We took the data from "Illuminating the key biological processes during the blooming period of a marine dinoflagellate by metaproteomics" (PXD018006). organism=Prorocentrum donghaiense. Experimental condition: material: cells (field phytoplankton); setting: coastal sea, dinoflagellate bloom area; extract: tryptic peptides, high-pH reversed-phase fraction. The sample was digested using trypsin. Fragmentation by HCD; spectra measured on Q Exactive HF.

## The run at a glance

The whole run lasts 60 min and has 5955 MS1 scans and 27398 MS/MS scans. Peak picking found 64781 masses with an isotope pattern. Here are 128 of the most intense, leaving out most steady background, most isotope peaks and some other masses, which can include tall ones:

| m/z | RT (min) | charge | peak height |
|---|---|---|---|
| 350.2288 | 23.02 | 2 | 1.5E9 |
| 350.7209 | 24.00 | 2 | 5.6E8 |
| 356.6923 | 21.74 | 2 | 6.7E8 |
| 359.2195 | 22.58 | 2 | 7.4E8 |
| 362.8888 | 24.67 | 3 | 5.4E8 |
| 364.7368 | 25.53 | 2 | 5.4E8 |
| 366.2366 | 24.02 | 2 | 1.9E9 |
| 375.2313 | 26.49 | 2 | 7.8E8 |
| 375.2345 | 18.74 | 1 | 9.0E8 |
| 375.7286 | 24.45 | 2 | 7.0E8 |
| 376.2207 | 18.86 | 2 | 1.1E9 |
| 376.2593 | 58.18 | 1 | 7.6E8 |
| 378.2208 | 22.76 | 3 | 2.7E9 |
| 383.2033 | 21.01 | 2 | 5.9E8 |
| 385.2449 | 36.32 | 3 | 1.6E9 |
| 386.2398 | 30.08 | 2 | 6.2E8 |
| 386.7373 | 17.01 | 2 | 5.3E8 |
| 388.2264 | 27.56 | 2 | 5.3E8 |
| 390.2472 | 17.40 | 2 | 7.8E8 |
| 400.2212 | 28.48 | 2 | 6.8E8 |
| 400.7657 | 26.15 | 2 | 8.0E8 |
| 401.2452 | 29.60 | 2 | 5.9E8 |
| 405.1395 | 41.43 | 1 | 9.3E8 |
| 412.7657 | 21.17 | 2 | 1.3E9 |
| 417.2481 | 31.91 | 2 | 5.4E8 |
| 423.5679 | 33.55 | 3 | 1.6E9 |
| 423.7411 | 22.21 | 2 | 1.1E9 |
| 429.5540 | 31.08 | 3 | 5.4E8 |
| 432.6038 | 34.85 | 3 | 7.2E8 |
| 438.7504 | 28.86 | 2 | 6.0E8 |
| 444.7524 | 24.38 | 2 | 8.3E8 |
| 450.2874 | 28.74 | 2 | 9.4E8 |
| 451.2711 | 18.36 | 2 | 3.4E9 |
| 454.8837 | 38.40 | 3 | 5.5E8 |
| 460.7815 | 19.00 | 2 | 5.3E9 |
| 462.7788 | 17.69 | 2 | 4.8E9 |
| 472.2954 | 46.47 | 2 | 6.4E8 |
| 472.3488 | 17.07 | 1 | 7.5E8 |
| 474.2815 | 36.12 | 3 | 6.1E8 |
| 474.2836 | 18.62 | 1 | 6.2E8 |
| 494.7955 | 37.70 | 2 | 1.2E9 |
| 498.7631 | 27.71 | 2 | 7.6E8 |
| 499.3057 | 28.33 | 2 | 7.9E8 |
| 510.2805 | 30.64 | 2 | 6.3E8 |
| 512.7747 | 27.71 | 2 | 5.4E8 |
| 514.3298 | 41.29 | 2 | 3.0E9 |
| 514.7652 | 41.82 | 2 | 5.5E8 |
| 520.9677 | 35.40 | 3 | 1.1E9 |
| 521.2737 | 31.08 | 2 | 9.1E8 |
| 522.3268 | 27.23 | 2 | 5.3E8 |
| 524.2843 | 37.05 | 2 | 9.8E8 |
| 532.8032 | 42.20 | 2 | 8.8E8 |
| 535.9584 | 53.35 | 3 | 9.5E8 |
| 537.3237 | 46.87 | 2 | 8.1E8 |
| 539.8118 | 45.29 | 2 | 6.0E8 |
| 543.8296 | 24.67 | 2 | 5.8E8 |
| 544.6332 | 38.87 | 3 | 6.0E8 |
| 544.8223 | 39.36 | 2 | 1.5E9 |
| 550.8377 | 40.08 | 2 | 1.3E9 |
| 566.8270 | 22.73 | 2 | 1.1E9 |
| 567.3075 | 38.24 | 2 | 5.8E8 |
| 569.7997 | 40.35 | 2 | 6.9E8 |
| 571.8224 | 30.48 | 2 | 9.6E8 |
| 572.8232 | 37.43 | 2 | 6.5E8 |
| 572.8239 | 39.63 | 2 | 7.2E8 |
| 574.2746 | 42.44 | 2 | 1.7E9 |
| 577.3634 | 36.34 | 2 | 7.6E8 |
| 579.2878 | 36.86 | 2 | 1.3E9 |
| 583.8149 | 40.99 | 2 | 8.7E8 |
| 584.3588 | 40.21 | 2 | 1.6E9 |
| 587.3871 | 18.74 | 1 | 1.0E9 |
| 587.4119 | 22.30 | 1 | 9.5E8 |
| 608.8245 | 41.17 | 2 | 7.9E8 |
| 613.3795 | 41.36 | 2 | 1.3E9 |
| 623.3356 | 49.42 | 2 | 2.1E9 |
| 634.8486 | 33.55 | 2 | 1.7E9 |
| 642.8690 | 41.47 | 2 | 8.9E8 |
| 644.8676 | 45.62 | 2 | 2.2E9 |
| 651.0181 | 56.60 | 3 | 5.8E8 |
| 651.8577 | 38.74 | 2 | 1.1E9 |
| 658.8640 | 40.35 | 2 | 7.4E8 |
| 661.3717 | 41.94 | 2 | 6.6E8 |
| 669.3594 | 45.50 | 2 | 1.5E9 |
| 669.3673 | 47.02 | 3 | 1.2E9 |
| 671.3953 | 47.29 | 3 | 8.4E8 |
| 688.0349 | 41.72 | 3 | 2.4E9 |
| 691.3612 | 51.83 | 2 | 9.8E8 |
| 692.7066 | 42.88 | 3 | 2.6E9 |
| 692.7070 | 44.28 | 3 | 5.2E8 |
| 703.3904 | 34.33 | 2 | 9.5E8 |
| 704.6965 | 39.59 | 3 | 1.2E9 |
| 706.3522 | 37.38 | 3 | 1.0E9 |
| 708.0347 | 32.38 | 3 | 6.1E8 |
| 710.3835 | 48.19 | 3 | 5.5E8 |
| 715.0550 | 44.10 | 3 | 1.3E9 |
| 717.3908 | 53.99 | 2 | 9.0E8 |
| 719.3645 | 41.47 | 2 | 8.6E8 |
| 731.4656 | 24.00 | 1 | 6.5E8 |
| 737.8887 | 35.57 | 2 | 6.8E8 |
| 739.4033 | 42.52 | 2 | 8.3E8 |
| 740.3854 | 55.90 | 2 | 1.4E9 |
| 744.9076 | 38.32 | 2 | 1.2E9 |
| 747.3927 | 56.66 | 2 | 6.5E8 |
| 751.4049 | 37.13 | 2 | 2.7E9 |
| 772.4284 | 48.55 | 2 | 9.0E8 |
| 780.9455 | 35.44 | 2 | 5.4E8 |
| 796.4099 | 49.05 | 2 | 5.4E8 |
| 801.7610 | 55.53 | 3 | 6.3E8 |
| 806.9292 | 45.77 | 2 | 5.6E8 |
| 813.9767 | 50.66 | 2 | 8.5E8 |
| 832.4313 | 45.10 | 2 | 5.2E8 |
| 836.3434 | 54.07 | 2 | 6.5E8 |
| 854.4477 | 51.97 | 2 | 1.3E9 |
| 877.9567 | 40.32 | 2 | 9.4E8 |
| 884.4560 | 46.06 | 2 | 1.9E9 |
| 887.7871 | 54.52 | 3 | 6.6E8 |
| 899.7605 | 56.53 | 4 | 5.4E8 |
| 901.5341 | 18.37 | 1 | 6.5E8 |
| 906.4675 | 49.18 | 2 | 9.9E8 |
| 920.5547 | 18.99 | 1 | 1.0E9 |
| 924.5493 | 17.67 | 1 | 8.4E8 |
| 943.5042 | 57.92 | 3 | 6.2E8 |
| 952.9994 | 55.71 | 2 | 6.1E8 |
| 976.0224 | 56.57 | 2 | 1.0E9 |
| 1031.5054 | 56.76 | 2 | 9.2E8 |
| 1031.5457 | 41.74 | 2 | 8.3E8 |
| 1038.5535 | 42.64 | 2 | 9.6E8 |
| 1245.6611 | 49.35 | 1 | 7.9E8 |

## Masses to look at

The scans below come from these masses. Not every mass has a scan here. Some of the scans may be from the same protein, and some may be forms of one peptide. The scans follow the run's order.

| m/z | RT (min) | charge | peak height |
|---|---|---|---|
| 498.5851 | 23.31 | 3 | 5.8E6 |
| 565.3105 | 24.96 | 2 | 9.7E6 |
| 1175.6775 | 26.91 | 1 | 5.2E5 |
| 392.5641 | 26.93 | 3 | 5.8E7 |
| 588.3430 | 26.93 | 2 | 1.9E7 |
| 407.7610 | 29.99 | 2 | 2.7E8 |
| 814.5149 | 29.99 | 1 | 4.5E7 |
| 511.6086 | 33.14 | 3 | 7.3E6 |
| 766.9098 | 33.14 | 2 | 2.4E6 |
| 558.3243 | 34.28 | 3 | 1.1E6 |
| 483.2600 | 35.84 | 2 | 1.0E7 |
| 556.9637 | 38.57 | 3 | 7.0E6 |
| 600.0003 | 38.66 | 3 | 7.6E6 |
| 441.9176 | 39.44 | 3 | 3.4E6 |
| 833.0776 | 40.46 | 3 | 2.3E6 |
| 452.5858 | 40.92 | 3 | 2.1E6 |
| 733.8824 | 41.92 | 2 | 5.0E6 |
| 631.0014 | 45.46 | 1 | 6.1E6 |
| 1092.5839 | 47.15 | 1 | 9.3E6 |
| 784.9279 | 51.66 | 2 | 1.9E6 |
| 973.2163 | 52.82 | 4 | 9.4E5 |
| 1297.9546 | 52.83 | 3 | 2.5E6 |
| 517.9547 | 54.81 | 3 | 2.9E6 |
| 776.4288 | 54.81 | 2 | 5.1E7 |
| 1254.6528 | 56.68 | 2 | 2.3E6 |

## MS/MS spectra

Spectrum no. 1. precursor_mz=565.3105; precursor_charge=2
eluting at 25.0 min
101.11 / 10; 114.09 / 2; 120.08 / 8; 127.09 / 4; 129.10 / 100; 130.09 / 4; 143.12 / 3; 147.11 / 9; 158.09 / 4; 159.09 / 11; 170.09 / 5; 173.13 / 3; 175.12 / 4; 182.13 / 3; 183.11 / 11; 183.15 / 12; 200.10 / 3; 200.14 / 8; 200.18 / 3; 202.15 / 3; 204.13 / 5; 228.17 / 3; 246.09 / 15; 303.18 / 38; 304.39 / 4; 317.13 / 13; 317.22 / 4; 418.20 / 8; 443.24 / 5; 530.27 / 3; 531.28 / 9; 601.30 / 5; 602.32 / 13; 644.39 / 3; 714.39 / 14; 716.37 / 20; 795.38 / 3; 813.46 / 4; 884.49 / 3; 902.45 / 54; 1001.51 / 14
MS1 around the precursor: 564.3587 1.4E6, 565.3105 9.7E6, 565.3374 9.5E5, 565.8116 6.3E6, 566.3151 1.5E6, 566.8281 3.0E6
Plausible peptides:
  KVWNALDAGR [very strong, 99%]
From: Uncharacterized protein (PCOR1329_LOCUS15299, A0ABN9QY62, Prorocentrum cordatum)
Peak labels: 101.11 = a1, 158.09 = y1-NH3, 159.09 = Imm-W, 175.12 = y1, 200.18 = a2, 228.17 = b2, 303.18 = y3, 418.20 = y4, 531.28 = y5, 602.32 = y6, 716.37 = y7, 902.45 = y8, 1001.51 = y9

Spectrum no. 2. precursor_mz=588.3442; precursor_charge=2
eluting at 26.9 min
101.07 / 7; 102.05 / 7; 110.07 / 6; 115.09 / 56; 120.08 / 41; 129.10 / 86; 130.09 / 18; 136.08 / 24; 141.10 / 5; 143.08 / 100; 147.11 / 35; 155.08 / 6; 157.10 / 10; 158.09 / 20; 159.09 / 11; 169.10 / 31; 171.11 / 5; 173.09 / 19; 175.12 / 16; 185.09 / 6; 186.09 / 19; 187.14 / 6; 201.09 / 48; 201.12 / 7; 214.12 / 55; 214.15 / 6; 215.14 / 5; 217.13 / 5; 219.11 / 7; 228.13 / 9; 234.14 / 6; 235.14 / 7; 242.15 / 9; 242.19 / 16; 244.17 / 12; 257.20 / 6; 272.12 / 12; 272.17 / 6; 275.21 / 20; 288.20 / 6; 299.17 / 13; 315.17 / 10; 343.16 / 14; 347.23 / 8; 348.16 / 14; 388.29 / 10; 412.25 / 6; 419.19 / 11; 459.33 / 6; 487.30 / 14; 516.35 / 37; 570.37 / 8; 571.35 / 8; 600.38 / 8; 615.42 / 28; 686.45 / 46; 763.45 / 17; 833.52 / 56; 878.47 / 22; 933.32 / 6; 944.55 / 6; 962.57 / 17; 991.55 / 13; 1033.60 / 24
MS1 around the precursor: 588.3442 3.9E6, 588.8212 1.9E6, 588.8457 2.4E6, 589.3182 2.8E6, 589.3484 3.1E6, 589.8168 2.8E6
Plausible peptides:
  AAAEFAVGALKK [very strong, 99%]
From: Cystatin domain-containing protein (PCOR1329_LOCUS67527, A0ABN9WLL3, Prorocentrum cordatum)
Peak labels: 102.05 = Imm-E, 115.09 = a2, 120.08 = Imm-F, 129.10 = y1-H2O, 130.09 = y1-NH3, 143.08 = b2, 147.11 = y1, 157.10 = int VG, 171.11 = int AV, 173.09 = int AE-CO, 201.09 = int AE, 214.12 = b3, 219.11 = int FA, 228.13 = int AVG, 242.15 = int GAL, 242.19 = int LK, 257.20 = y2-H2O, 272.12 = int AAE, 275.21 = y2, 299.17 = int AVGA, 315.17 = a4, 343.16 = b4, 348.16 = int AEF, 388.29 = y3, 459.33 = y4, 516.35 = y5, 615.42 = y6, 686.45 = y7, 833.52 = y8, 944.55 = y9-H2O, 962.57 = y9, 1033.60 = y10

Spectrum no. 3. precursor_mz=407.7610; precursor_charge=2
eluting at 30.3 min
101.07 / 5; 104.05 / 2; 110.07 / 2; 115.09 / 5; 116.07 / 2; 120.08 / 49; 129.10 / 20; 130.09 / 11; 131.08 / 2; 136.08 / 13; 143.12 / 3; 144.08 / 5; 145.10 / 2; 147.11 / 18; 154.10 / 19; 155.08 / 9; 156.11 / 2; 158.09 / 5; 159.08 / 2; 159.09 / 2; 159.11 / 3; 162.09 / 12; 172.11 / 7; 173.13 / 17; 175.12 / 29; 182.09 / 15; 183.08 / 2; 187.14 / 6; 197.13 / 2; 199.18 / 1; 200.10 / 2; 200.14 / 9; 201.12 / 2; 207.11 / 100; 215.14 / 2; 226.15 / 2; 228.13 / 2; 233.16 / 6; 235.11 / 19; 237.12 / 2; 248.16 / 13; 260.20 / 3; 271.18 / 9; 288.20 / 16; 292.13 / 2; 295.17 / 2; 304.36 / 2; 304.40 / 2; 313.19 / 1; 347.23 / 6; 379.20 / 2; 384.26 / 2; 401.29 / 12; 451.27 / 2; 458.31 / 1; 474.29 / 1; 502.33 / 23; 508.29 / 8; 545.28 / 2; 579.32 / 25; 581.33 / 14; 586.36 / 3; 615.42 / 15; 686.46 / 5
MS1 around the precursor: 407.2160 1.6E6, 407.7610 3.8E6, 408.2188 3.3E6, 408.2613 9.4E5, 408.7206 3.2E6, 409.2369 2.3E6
Plausible peptides:
  QALTIIR [strong, 90%]
From: N6-L-threonylcarbamoyladenine synthase (PCOR1329_LOCUS53175, A0ABN9UZI3, Prorocentrum cordatum)
Peak labels: 101.07 = a1, 158.09 = y1-NH3, 172.11 = a2, 175.12 = y1, 182.09 = b2-H2O, 183.08 = b2-NH3, 200.10 = b2, 271.18 = y2-NH3, 288.20 = y2, 295.17 = b3-H2O, 313.19 = b3, 384.26 = y3-NH3, 401.29 = y3, 502.33 = y4, 615.42 = y5, 686.46 = y6

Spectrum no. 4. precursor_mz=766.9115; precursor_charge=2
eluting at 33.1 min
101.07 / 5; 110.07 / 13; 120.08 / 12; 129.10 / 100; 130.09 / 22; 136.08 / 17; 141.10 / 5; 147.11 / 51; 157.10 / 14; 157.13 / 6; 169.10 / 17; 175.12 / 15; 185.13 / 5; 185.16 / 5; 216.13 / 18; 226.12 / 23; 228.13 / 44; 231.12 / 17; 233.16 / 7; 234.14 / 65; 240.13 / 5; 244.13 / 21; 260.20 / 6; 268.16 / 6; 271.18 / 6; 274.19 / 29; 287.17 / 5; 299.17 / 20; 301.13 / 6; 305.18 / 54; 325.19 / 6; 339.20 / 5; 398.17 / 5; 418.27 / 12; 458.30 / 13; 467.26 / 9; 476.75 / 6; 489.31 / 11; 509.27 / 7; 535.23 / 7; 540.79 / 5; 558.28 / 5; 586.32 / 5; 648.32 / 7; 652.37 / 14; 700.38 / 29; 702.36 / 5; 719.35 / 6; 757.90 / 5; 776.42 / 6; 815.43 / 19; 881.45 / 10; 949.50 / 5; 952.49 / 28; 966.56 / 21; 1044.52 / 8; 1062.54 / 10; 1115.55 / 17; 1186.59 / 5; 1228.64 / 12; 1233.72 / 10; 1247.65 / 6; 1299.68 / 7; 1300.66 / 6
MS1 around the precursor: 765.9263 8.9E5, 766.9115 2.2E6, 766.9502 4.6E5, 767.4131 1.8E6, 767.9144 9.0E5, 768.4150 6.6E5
Plausible peptides:
  [Gln->pyro-Glu]-QLIDKHYYAIASK [very strong, 99%]
From: Nucleoside-diphosphate kinase (PCOR1329_LOCUS18876, A0ABN9RCM9, Prorocentrum cordatum)
Peak labels: 101.07 = Imm-Q, 110.07 = Imm-H, 129.10 = y1-H2O, 130.09 = y1-NH3, 136.08 = Imm-Y, 147.11 = y1, 157.13 = int AI-CO, 185.13 = int AI, 216.13 = y2-H2O, 234.14 = y2, 244.13 = int DK, 287.17 = y3-H2O, 301.13 = int HY, 305.18 = y3, 398.17 = int YYA, 418.27 = y4, 476.75 = y8 2+, 489.31 = y5, 535.23 = int HYYA, 540.79 = y9 2+, 558.28 = b9 2+, 652.37 = y6, 700.38 = b6-H2O, 757.90 = precursor-H2O 2+, 815.43 = y7, 881.45 = b7, 952.49 = y8, 1044.52 = b8, 1115.55 = b9, 1228.64 = b10, 1299.68 = b11

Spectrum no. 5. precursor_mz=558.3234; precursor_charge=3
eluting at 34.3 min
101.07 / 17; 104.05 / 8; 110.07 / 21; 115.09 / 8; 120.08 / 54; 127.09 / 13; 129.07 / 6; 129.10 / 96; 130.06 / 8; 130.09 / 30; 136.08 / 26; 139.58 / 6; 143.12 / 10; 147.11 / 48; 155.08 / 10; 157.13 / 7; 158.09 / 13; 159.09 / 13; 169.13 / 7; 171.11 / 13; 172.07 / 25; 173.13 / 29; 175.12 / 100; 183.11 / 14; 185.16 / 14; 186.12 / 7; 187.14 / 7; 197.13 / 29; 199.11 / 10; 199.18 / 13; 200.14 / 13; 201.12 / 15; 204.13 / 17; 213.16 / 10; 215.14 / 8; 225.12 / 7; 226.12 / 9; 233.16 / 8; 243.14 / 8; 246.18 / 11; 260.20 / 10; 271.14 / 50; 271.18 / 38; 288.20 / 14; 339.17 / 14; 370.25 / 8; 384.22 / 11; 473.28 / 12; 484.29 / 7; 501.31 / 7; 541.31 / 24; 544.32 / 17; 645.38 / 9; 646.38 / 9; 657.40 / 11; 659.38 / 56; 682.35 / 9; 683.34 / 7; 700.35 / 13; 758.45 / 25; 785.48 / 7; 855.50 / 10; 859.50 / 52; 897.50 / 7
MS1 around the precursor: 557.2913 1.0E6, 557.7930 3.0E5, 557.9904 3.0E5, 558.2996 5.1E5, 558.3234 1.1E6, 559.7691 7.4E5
Plausible peptides:
  AKDGLNTITVTGNVLR picked at isotope +1 [strong, 90%]
From: Isocitrate dehydrogenase (NADP(+)) (PCOR1329_LOCUS9168, A0ABN9Q9U3, Prorocentrum cordatum)
Peak labels: 158.09 = y1-NH3, 175.12 = y1, 183.11 = b2-NH3, 200.14 = b2, 271.14 = int GNV, 271.18 = y2-NH3, 288.20 = y2, 370.25 = y3-NH3, 384.22 = int GNVL, 484.29 = y4-NH3, 501.31 = y4, 541.31 = y5-NH3, 659.38 = y6, 682.35 = b7-H2O, 700.35 = b7, 758.45 = y7, 859.50 = y8

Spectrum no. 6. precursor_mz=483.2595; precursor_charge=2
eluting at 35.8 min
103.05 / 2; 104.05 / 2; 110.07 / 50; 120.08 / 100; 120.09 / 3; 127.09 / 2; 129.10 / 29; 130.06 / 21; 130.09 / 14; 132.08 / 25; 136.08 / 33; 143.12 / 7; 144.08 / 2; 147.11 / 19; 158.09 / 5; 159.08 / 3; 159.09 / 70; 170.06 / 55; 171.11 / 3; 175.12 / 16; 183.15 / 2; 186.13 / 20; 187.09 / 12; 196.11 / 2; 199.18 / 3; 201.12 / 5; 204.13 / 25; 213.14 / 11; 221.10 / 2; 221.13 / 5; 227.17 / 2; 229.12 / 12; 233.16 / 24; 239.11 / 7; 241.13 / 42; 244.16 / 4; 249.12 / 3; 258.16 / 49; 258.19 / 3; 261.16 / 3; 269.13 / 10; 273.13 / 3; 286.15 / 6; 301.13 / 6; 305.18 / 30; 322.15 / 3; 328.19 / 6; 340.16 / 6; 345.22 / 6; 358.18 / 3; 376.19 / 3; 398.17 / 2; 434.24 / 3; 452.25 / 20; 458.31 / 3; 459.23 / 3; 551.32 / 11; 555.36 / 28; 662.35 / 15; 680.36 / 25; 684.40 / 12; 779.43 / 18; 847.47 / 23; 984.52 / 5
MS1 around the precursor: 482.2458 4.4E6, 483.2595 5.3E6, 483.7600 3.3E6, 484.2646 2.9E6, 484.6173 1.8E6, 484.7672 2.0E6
Plausible peptides:
  WVEVFTGK [very strong, 99%]
From: RRM domain-containing protein (PCOR1329_LOCUS61983, A0ABN9VWW0, Prorocentrum cordatum)
Peak labels: 120.08 = Imm-F, 129.10 = y1-H2O, 130.09 = y1-NH3, 147.11 = y1, 159.08 = int TG, 159.09 = Imm-W, 201.12 = int VE-CO, 204.13 = y2, 221.13 = int FT-CO, 229.12 = int VE, 249.12 = int FT, 258.16 = a2, 286.15 = b2, 305.18 = y3, 328.19 = int VEV, 358.18 = int EVF-H2O, 376.19 = int EVF, 434.24 = y4-H2O, 452.25 = y4, 551.32 = y5, 662.35 = y6-H2O, 680.36 = y6, 779.43 = y7

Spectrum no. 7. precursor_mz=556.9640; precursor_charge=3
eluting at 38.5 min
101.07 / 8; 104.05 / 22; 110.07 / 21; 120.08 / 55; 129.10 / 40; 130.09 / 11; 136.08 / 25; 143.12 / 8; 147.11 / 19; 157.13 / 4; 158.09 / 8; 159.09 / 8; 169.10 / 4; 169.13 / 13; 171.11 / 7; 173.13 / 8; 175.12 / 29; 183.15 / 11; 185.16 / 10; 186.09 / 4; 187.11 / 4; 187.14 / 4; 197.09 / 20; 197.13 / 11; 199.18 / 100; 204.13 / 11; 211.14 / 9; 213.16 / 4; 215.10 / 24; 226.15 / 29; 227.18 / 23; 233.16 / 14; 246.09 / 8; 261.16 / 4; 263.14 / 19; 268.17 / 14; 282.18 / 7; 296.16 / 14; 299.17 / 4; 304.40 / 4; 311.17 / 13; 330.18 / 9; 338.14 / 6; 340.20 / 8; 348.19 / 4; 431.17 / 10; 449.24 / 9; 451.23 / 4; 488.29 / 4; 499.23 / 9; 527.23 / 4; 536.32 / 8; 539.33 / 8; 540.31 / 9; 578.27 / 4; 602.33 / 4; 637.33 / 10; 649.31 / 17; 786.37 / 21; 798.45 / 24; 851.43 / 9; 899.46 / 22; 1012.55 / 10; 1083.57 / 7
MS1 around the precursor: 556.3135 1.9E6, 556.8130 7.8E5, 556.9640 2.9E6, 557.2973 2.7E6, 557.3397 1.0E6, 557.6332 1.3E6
Plausible peptides: unknown

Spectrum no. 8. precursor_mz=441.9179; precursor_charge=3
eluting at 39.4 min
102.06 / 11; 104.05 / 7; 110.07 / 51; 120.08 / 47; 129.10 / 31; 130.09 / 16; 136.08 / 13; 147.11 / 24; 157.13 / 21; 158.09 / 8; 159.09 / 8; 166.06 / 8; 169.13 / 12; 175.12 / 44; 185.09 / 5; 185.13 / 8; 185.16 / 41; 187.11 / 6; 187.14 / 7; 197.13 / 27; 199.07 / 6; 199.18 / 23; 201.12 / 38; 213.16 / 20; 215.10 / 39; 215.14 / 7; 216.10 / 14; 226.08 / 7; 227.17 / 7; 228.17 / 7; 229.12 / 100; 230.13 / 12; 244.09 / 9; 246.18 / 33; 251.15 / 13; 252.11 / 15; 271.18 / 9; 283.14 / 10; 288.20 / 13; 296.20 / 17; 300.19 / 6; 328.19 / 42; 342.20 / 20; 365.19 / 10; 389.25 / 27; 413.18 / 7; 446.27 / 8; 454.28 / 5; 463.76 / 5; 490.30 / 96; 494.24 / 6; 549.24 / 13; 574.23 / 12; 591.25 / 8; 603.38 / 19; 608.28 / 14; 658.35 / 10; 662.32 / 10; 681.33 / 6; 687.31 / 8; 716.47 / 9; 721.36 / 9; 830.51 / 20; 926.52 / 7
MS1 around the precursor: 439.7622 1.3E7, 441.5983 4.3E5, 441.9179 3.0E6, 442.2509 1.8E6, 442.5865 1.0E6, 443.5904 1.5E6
Plausible peptides:
  NEIHNLLTTLR [very strong, 99%]
From: SEC7 domain-containing protein (PCOR1329_LOCUS39163, A0ABN9TJG6, Prorocentrum cordatum)
Peak labels: 102.06 = Imm-E, 110.07 = Imm-H, 158.09 = y1-NH3, 175.12 = y1, 216.10 = a2, 226.08 = b2-H2O, 244.09 = b2, 271.18 = y2-NH3, 288.20 = y2, 365.19 = int IHN, 389.25 = y3, 490.30 = y4, 494.24 = b4, 591.25 = b5-NH3, 603.38 = y5, 608.28 = b5, 716.47 = y6, 721.36 = b6, 830.51 = y7

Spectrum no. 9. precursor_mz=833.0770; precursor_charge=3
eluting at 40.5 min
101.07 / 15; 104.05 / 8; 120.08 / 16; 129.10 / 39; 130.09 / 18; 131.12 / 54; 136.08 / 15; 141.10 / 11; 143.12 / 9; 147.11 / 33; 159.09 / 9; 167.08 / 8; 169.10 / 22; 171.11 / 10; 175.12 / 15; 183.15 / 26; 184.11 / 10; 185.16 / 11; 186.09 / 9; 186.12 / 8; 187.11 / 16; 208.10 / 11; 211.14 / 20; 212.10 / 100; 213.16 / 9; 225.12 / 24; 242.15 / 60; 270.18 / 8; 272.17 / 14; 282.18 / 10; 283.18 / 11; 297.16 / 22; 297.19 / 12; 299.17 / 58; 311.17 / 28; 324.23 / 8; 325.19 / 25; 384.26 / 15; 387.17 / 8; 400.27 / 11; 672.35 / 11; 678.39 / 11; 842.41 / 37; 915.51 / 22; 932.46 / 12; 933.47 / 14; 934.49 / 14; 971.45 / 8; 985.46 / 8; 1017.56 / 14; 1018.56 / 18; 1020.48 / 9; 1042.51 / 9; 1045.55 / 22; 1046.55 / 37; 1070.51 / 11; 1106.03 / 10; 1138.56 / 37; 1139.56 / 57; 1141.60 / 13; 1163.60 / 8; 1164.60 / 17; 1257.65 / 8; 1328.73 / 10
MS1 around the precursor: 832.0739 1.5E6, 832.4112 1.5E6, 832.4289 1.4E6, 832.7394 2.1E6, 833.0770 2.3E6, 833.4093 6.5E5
Plausible peptides: none found

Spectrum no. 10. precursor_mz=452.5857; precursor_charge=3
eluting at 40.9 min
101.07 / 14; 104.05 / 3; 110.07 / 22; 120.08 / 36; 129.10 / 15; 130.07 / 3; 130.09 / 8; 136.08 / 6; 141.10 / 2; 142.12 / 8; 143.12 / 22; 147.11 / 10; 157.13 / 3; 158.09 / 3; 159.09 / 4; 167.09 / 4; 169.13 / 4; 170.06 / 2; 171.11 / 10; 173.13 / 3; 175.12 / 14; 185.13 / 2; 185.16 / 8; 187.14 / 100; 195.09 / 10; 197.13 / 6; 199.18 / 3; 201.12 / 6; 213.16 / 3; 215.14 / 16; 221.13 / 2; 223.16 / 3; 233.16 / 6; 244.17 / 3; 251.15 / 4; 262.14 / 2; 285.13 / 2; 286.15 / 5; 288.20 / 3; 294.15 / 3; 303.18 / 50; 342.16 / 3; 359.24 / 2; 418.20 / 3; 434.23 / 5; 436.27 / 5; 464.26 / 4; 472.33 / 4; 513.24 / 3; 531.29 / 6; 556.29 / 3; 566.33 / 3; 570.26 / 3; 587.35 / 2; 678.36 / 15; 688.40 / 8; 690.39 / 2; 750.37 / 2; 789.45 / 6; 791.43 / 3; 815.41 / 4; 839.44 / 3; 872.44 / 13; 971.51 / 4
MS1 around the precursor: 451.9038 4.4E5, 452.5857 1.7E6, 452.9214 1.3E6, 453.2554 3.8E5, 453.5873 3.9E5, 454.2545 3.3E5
Plausible peptides:
  TLGLVGHFLDQR [very strong, 99%]
From: ATP citrate synthase (PCOR1329_LOCUS38490, A0ABN9TF19, Prorocentrum cordatum)
Peak labels: 101.07 = Imm-Q, 110.07 = Imm-H, 120.08 = Imm-F, 143.12 = int LG-CO, 158.09 = y1-NH3, 167.09 = int GH-CO, 171.11 = int LG, 175.12 = y1, 185.16 = int LV-CO, 187.14 = a2, 195.09 = int GH, 197.13 = b2-H2O, 213.16 = int LV, 215.14 = b2, 244.17 = a3, 285.13 = int HF, 286.15 = y2-NH3, 294.15 = int VGH, 303.18 = y2, 342.16 = int GHF, 418.20 = y3, 513.24 = int HFLD, 531.29 = y4, 678.36 = y5, 815.41 = y6, 872.44 = y7, 971.51 = y8

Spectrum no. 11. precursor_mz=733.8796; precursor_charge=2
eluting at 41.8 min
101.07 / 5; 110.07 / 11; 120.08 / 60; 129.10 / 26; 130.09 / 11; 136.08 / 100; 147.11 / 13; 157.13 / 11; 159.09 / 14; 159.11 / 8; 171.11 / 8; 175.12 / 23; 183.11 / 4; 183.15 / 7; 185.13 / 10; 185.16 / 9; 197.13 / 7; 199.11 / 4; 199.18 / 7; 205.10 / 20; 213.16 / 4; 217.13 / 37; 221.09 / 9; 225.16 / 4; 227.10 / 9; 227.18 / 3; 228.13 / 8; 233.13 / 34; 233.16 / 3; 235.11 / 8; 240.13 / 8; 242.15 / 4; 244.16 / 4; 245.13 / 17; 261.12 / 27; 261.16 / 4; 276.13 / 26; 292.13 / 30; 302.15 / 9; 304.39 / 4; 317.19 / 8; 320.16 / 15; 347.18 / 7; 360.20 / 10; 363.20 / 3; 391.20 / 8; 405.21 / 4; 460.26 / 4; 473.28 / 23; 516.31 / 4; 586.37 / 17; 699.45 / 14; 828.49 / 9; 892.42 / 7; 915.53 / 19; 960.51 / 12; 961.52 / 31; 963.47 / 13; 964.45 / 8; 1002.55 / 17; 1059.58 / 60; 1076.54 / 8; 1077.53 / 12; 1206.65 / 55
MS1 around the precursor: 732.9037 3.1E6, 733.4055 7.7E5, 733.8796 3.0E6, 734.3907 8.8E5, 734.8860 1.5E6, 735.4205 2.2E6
Plausible peptides:
  YPFGSSELLGVAAR [strong, 90%]
From: glycine--tRNA ligase (PCOR1329_LOCUS76937, A0ABN9XI67, Prorocentrum cordatum)
Peak labels: 120.08 = Imm-F, 136.08 = Imm-Y, 171.11 = int LG, 175.12 = y1, 199.18 = int LL-CO, 205.10 = int FG, 217.13 = int PF-CO, 227.18 = int LL, 228.13 = int GVA, 233.13 = a2, 242.15 = int VAA, 245.13 = int PF, 261.12 = b2, 292.13 = int FGS, 302.15 = int PFG, 317.19 = y3, 473.28 = y5, 586.37 = y6, 699.45 = y7, 828.49 = y8, 915.53 = y9, 1002.55 = y10, 1059.58 = y11, 1206.65 = y12

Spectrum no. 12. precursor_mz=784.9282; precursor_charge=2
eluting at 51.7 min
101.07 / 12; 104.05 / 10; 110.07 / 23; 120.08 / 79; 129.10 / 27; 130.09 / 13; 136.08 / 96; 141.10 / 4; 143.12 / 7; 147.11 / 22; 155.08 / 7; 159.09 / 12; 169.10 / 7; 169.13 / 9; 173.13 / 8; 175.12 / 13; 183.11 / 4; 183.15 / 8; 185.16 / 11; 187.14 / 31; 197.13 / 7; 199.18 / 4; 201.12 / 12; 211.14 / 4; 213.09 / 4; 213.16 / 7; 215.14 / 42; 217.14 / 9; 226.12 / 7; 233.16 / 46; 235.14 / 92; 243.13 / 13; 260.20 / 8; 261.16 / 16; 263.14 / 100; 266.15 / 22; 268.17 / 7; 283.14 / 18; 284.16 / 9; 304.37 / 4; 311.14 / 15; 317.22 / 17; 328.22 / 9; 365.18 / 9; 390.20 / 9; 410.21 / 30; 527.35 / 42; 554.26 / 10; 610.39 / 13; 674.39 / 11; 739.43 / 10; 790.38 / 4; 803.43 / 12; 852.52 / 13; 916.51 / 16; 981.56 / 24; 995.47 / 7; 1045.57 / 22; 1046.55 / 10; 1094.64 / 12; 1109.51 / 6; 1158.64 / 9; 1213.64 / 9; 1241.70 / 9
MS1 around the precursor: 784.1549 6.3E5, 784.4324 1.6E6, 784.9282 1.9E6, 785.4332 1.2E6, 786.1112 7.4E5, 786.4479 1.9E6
Plausible peptides:
  VYFIELEM[Oxidation]PLGLK picked at isotope +1 [very strong, 99%]
From: PDZ domain-containing protein (PCOR1329_LOCUS32179, A0ABN9SSG9, Prorocentrum cordatum)
Peak labels: 104.05 = Imm-M, 120.08 = Imm-F, 129.10 = y1-H2O, 130.09 = y1-NH3, 136.08 = Imm-Y, 147.11 = y1, 183.15 = int PL-CO, 211.14 = int PL, 215.14 = int IE-CO, 233.16 = int FI-CO, 235.14 = a2, 243.13 = int IE, 260.20 = y2, 261.16 = int FI, 263.14 = b2, 268.17 = int PLG, 283.14 = int YF-CO, 311.14 = int YF, 317.22 = y3, 390.20 = int FIE, 410.21 = b3, 527.35 = y5, 610.39 = y6-CH4SO, 674.39 = y6, 739.43 = y7-CH4SO, 803.43 = y7, 852.52 = y8-CH4SO, 916.51 = y8, 981.56 = y9-CH4SO, 1045.57 = y9, 1094.64 = y10-CH4SO, 1158.64 = y10

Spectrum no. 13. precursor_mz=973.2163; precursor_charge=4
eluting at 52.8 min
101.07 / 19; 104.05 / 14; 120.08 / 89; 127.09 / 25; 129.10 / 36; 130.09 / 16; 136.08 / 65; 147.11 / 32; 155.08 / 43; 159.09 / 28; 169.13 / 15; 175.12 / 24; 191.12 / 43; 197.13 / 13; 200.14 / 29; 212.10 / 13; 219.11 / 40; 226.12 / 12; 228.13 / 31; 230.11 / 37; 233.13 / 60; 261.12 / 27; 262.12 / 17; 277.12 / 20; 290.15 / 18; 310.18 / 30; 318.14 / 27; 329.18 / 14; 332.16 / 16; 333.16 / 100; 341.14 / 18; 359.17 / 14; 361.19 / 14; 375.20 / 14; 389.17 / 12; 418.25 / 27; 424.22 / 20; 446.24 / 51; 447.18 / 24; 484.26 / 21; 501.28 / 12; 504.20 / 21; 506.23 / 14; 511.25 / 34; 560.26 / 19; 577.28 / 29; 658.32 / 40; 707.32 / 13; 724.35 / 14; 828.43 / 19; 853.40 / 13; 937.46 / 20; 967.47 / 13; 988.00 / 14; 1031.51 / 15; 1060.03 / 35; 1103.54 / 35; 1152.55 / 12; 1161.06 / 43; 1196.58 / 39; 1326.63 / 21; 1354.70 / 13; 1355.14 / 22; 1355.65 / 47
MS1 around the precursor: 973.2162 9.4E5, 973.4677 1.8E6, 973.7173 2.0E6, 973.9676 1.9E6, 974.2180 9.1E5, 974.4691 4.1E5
Plausible peptides:
  AFNLMFQTQVGPYADSGSTSYLRPETAQGIFSNYK picked at isotope +1 [weak, 55%]
  AFNLMFQ[Deamidated]TQVGPYADSGSTSYLRPETAQGIFSNYK [very weak, 30%]
  AFNLMFQTQ[Deamidated]VGPYADSGSTSYLRPETAQGIFSNYK [very weak, 15%]
From: glycine--tRNA ligase (PCOR1329_LOCUS76937, A0ABN9XI67, Prorocentrum cordatum)
Peak labels, assuming the first: 101.07 = Imm-Q, 104.05 = Imm-M, 120.08 = Imm-F, 127.09 = int GP-CO, 129.10 = y1-H2O, 130.09 = y1-NH3, 136.08 = Imm-Y, 147.11 = y1, 155.08 = int GP, 191.12 = a2, 200.14 = int NL-CO, 212.10 = int QT-H2O, 219.11 = b2, 228.13 = int NL, 230.11 = int QT, 233.13 = int PY-CO, 261.12 = int PY, 262.12 = int FN, 310.18 = y2, 318.14 = int GPY, 329.18 = int TQV, 332.16 = int PYA, 333.16 = b3, 375.20 = int FNL, 418.25 = a4, 424.22 = y3, 446.24 = b4, 511.25 = y4, 560.26 = b5-NH3, 577.28 = b5, 658.32 = y5, 707.32 = b6-NH3, 724.35 = b6, 828.43 = y7, 937.46 = y16 2+, 988.00 = y17 2+, 1031.51 = y18 2+, 1060.03 = y19 2+, 1103.54 = y20 2+, 1152.55 = y21-NH3 2+, 1161.06 = y21 2+, 1196.58 = y22 2+, 1326.63 = y24 2+, 1355.14 = y25 2+, 1355.65 = y25 2+ 13C

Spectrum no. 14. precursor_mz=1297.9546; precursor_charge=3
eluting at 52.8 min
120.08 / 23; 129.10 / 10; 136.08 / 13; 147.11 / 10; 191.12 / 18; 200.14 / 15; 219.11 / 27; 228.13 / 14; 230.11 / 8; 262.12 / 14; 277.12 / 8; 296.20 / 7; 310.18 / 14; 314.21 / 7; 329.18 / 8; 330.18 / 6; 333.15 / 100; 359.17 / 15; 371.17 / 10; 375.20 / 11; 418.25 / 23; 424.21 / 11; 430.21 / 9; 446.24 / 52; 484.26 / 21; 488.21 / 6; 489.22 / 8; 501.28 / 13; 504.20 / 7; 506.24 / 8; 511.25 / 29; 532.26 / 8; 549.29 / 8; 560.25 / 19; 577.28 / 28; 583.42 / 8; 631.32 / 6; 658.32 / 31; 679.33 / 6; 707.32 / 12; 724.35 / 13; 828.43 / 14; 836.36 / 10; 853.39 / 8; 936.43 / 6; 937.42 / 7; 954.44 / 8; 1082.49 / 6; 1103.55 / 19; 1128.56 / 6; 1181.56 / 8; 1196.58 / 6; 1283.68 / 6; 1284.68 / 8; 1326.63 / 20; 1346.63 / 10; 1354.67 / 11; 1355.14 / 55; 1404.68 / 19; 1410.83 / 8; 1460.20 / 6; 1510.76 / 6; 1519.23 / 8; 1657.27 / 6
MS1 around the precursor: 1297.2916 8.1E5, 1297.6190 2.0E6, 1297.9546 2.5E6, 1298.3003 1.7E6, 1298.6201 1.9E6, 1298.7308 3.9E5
Plausible peptides:
  AFNLMFQ[Deamidated]TQVGPYADSGSTSYLRPETAQGIFSNYK picked at isotope +2 [strong, 90%]
From: glycine--tRNA ligase (PCOR1329_LOCUS76937, A0ABN9XI67, Prorocentrum cordatum)
Peak labels: 120.08 = Imm-F, 129.10 = y1-H2O, 136.08 = Imm-Y, 147.11 = y1, 191.12 = a2, 200.14 = int NL-CO, 219.11 = b2, 228.13 = int NL, 230.11 = int TQ, 262.12 = int FN, 277.12 = int FQ[Deamidated], 310.18 = y2, 329.18 = int TQV, 333.15 = b3, 359.17 = int NLM, 375.20 = int FNL, 418.25 = a4, 424.21 = y3, 446.24 = b4, 511.25 = y4, 549.29 = a5, 560.25 = b5-NH3, 577.28 = b5, 658.32 = y5, 707.32 = b6-NH3, 724.35 = b6, 828.43 = y7, 836.36 = b7-NH3, 853.39 = b7, 936.43 = b8-H2O, 937.42 = b8-H2O 13C, 954.44 = b8, 1082.49 = b9, 1103.55 = y20 2+, 1128.56 = y10, 1181.56 = b10, 1196.58 = y22 2+, 1326.63 = y24 2+, 1346.63 = y25-NH3 2+, 1354.67 = y12, 1355.14 = y25 2+, 1404.68 = y26 2+, 1460.20 = y27-NH3 2+, 1510.76 = y13, 1519.23 = y28 2+, 1657.27 = y30 2+

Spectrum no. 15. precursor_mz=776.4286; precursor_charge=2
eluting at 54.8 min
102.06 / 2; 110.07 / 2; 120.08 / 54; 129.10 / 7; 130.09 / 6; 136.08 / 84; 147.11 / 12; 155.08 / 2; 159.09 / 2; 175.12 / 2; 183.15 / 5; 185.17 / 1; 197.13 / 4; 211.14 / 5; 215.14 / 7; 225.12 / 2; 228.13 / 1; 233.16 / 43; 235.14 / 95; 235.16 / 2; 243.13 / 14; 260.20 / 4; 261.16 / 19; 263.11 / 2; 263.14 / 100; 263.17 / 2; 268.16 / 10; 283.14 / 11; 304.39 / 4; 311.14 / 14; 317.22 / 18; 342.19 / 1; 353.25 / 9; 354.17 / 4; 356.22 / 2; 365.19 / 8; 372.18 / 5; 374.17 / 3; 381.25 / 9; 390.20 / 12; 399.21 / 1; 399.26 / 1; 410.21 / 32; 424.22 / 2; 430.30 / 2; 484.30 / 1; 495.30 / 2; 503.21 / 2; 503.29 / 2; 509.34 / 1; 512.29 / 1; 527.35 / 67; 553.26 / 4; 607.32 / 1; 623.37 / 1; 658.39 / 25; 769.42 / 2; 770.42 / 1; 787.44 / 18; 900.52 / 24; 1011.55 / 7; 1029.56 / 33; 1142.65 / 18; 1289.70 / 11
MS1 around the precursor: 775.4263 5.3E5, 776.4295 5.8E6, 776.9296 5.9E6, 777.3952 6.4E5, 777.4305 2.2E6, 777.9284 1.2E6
Plausible peptides:
  VYFIELEMPLGLK [very strong, 99%]
From: PDZ domain-containing protein (PCOR1329_LOCUS32179, A0ABN9SSG9, Prorocentrum cordatum)
Peak labels: 102.06 = Imm-E, 120.08 = Imm-F, 129.10 = y1-H2O, 130.09 = y1-NH3, 136.08 = Imm-Y, 147.11 = y1, 183.15 = int PL-CO, 211.14 = int PL, 215.14 = int IE-CO, 225.12 = int IE-H2O, 233.16 = int FI-CO, 235.14 = a2, 243.13 = int IE, 260.20 = y2, 261.16 = int FI, 263.14 = b2, 268.16 = int PLG, 283.14 = int YF-CO, 311.14 = int YF, 317.22 = y3, 354.17 = int ELE-H2O, 356.22 = int IEL, 372.18 = int ELE, 374.17 = int LEM, 381.25 = int PLGL, 390.20 = int FIE, 399.21 = int MPLG, 410.21 = b3, 424.22 = int YFI, 430.30 = y4, 527.35 = y5, 553.26 = int YFIE, 658.39 = y6, 769.42 = y7-H2O, 770.42 = y7-NH3, 787.44 = y7, 900.52 = y8, 1011.55 = y9-H2O, 1029.56 = y9, 1142.65 = y10, 1289.70 = y11

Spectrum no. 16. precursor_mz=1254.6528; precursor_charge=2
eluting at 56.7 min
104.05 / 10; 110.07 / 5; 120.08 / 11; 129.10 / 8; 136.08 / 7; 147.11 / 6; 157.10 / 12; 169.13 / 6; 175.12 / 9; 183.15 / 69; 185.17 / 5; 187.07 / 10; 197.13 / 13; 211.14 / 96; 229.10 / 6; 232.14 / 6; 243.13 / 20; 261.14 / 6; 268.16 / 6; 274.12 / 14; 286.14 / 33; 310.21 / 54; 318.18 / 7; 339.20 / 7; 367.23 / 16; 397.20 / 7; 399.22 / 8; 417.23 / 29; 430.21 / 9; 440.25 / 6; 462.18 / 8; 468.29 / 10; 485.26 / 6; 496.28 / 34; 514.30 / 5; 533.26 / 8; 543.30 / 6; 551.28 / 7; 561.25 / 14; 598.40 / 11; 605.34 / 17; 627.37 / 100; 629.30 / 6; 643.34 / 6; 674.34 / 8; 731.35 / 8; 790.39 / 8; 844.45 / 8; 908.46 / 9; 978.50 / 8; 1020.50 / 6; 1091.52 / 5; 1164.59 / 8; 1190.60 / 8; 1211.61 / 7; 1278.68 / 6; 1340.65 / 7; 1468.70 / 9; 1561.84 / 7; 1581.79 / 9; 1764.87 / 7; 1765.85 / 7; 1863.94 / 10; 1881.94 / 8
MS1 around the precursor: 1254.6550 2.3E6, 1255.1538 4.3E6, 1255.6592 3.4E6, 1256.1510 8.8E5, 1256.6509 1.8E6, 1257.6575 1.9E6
Plausible peptides:
  AAMMGVLGLMVHEQLGGSVPIVGEL [moderate, 75%]
Peak labels: 104.05 = Imm-M, 110.07 = Imm-H, 243.13 = y2-H2O, 261.14 = y2, 274.12 = b3, 286.14 = int VGE, 310.21 = int VPI, 367.23 = int PIVG, 399.22 = y4-H2O, 417.23 = y4, 462.18 = b5, 496.28 = int PIVGE, 533.26 = a6, 561.25 = b6, 627.37 = y6, 674.34 = b7, 731.35 = b8, 844.45 = b9, 1211.61 = b12, 1340.65 = b13, 1468.70 = b14, 1581.79 = b15, 1764.87 = b18-H2O, 1765.85 = b18-NH3, 1863.94 = b19-H2O, 1881.94 = b19

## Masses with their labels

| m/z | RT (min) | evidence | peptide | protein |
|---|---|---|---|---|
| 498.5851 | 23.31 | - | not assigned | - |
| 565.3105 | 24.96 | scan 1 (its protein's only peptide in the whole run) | KVWNALDAGR | Uncharacterized protein (A0ABN9QY62) (rests on one peptide) |
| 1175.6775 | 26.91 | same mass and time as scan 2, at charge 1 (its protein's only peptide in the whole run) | AAAEFAVGALKK | Cystatin domain-containing protein (A0ABN9WLL3) (rests on one peptide) |
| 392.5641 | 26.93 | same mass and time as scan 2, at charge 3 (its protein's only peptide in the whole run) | AAAEFAVGALKK | Cystatin domain-containing protein (A0ABN9WLL3) (rests on one peptide) |
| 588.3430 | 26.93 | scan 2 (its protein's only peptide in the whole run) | AAAEFAVGALKK | Cystatin domain-containing protein (A0ABN9WLL3) (rests on one peptide) |
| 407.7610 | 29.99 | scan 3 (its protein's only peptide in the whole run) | QALTIIR | N6-L-threonylcarbamoyladenine synthase (A0ABN9UZI3) (rests on one peptide) |
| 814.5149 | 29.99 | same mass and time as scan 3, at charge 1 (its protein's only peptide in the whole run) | QALTIIR | N6-L-threonylcarbamoyladenine synthase (A0ABN9UZI3) (rests on one peptide) |
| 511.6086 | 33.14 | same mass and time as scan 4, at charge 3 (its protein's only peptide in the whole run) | [Gln->pyro-Glu]-QLIDKHYYAIASK | Nucleoside-diphosphate kinase (A0ABN9RCM9) (rests on one peptide) |
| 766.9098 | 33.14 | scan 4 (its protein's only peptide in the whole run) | [Gln->pyro-Glu]-QLIDKHYYAIASK | Nucleoside-diphosphate kinase (A0ABN9RCM9) (rests on one peptide) |
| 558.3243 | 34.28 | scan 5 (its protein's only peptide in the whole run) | AKDGLNTITVTGNVLR picked at isotope +1 | Isocitrate dehydrogenase (NADP(+)) (A0ABN9Q9U3) (rests on one peptide) |
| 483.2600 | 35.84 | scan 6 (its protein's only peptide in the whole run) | WVEVFTGK | RRM domain-containing protein (A0ABN9VWW0) (rests on one peptide) |
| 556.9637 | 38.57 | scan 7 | not assigned | - |
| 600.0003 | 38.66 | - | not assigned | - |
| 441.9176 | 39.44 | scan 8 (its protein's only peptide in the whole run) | NEIHNLLTTLR | SEC7 domain-containing protein (A0ABN9TJG6) (rests on one peptide) |
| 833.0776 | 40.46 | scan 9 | not assigned | - |
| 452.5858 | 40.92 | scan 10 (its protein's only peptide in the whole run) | TLGLVGHFLDQR | ATP citrate synthase (A0ABN9TF19) (rests on one peptide) |
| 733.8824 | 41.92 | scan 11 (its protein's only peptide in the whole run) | YPFGSSELLGVAAR | glycine--tRNA ligase (A0ABN9XI67) (rests on one peptide) |
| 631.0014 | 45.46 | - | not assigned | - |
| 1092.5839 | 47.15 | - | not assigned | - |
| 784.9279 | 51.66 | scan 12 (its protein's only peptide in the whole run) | VYFIELEM[Oxidation]PLGLK picked at isotope +1 | PDZ domain-containing protein (A0ABN9SSG9) (rests on one peptide) |
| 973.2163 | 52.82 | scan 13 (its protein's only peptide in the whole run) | AFNLMFQTQVGPYADSGSTSYLRPETAQGIFSNYK picked at isotope +1 (uncertain) | glycine--tRNA ligase (A0ABN9XI67) (rests on one peptide) |
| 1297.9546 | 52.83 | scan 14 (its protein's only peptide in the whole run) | AFNLMFQ[Deamidated]TQVGPYADSGSTSYLRPETAQGIFSNYK picked at isotope +2 | glycine--tRNA ligase (A0ABN9XI67) (rests on one peptide) |
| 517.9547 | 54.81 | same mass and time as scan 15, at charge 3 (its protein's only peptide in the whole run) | VYFIELEMPLGLK | PDZ domain-containing protein (A0ABN9SSG9) (rests on one peptide) |
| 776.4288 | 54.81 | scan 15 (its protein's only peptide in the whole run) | VYFIELEMPLGLK | PDZ domain-containing protein (A0ABN9SSG9) (rests on one peptide) |
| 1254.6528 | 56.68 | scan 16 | AAMMGVLGLMVHEQLGGSVPIVGEL (uncertain) | - |

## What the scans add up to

- Scans 11, 13 and 14: 2 peptides of glycine--tRNA ligase (PCOR1329_LOCUS76937, A0ABN9XI67, Prorocentrum cordatum). These scans cover residues 194-228 and 329-342 of its 518 residues.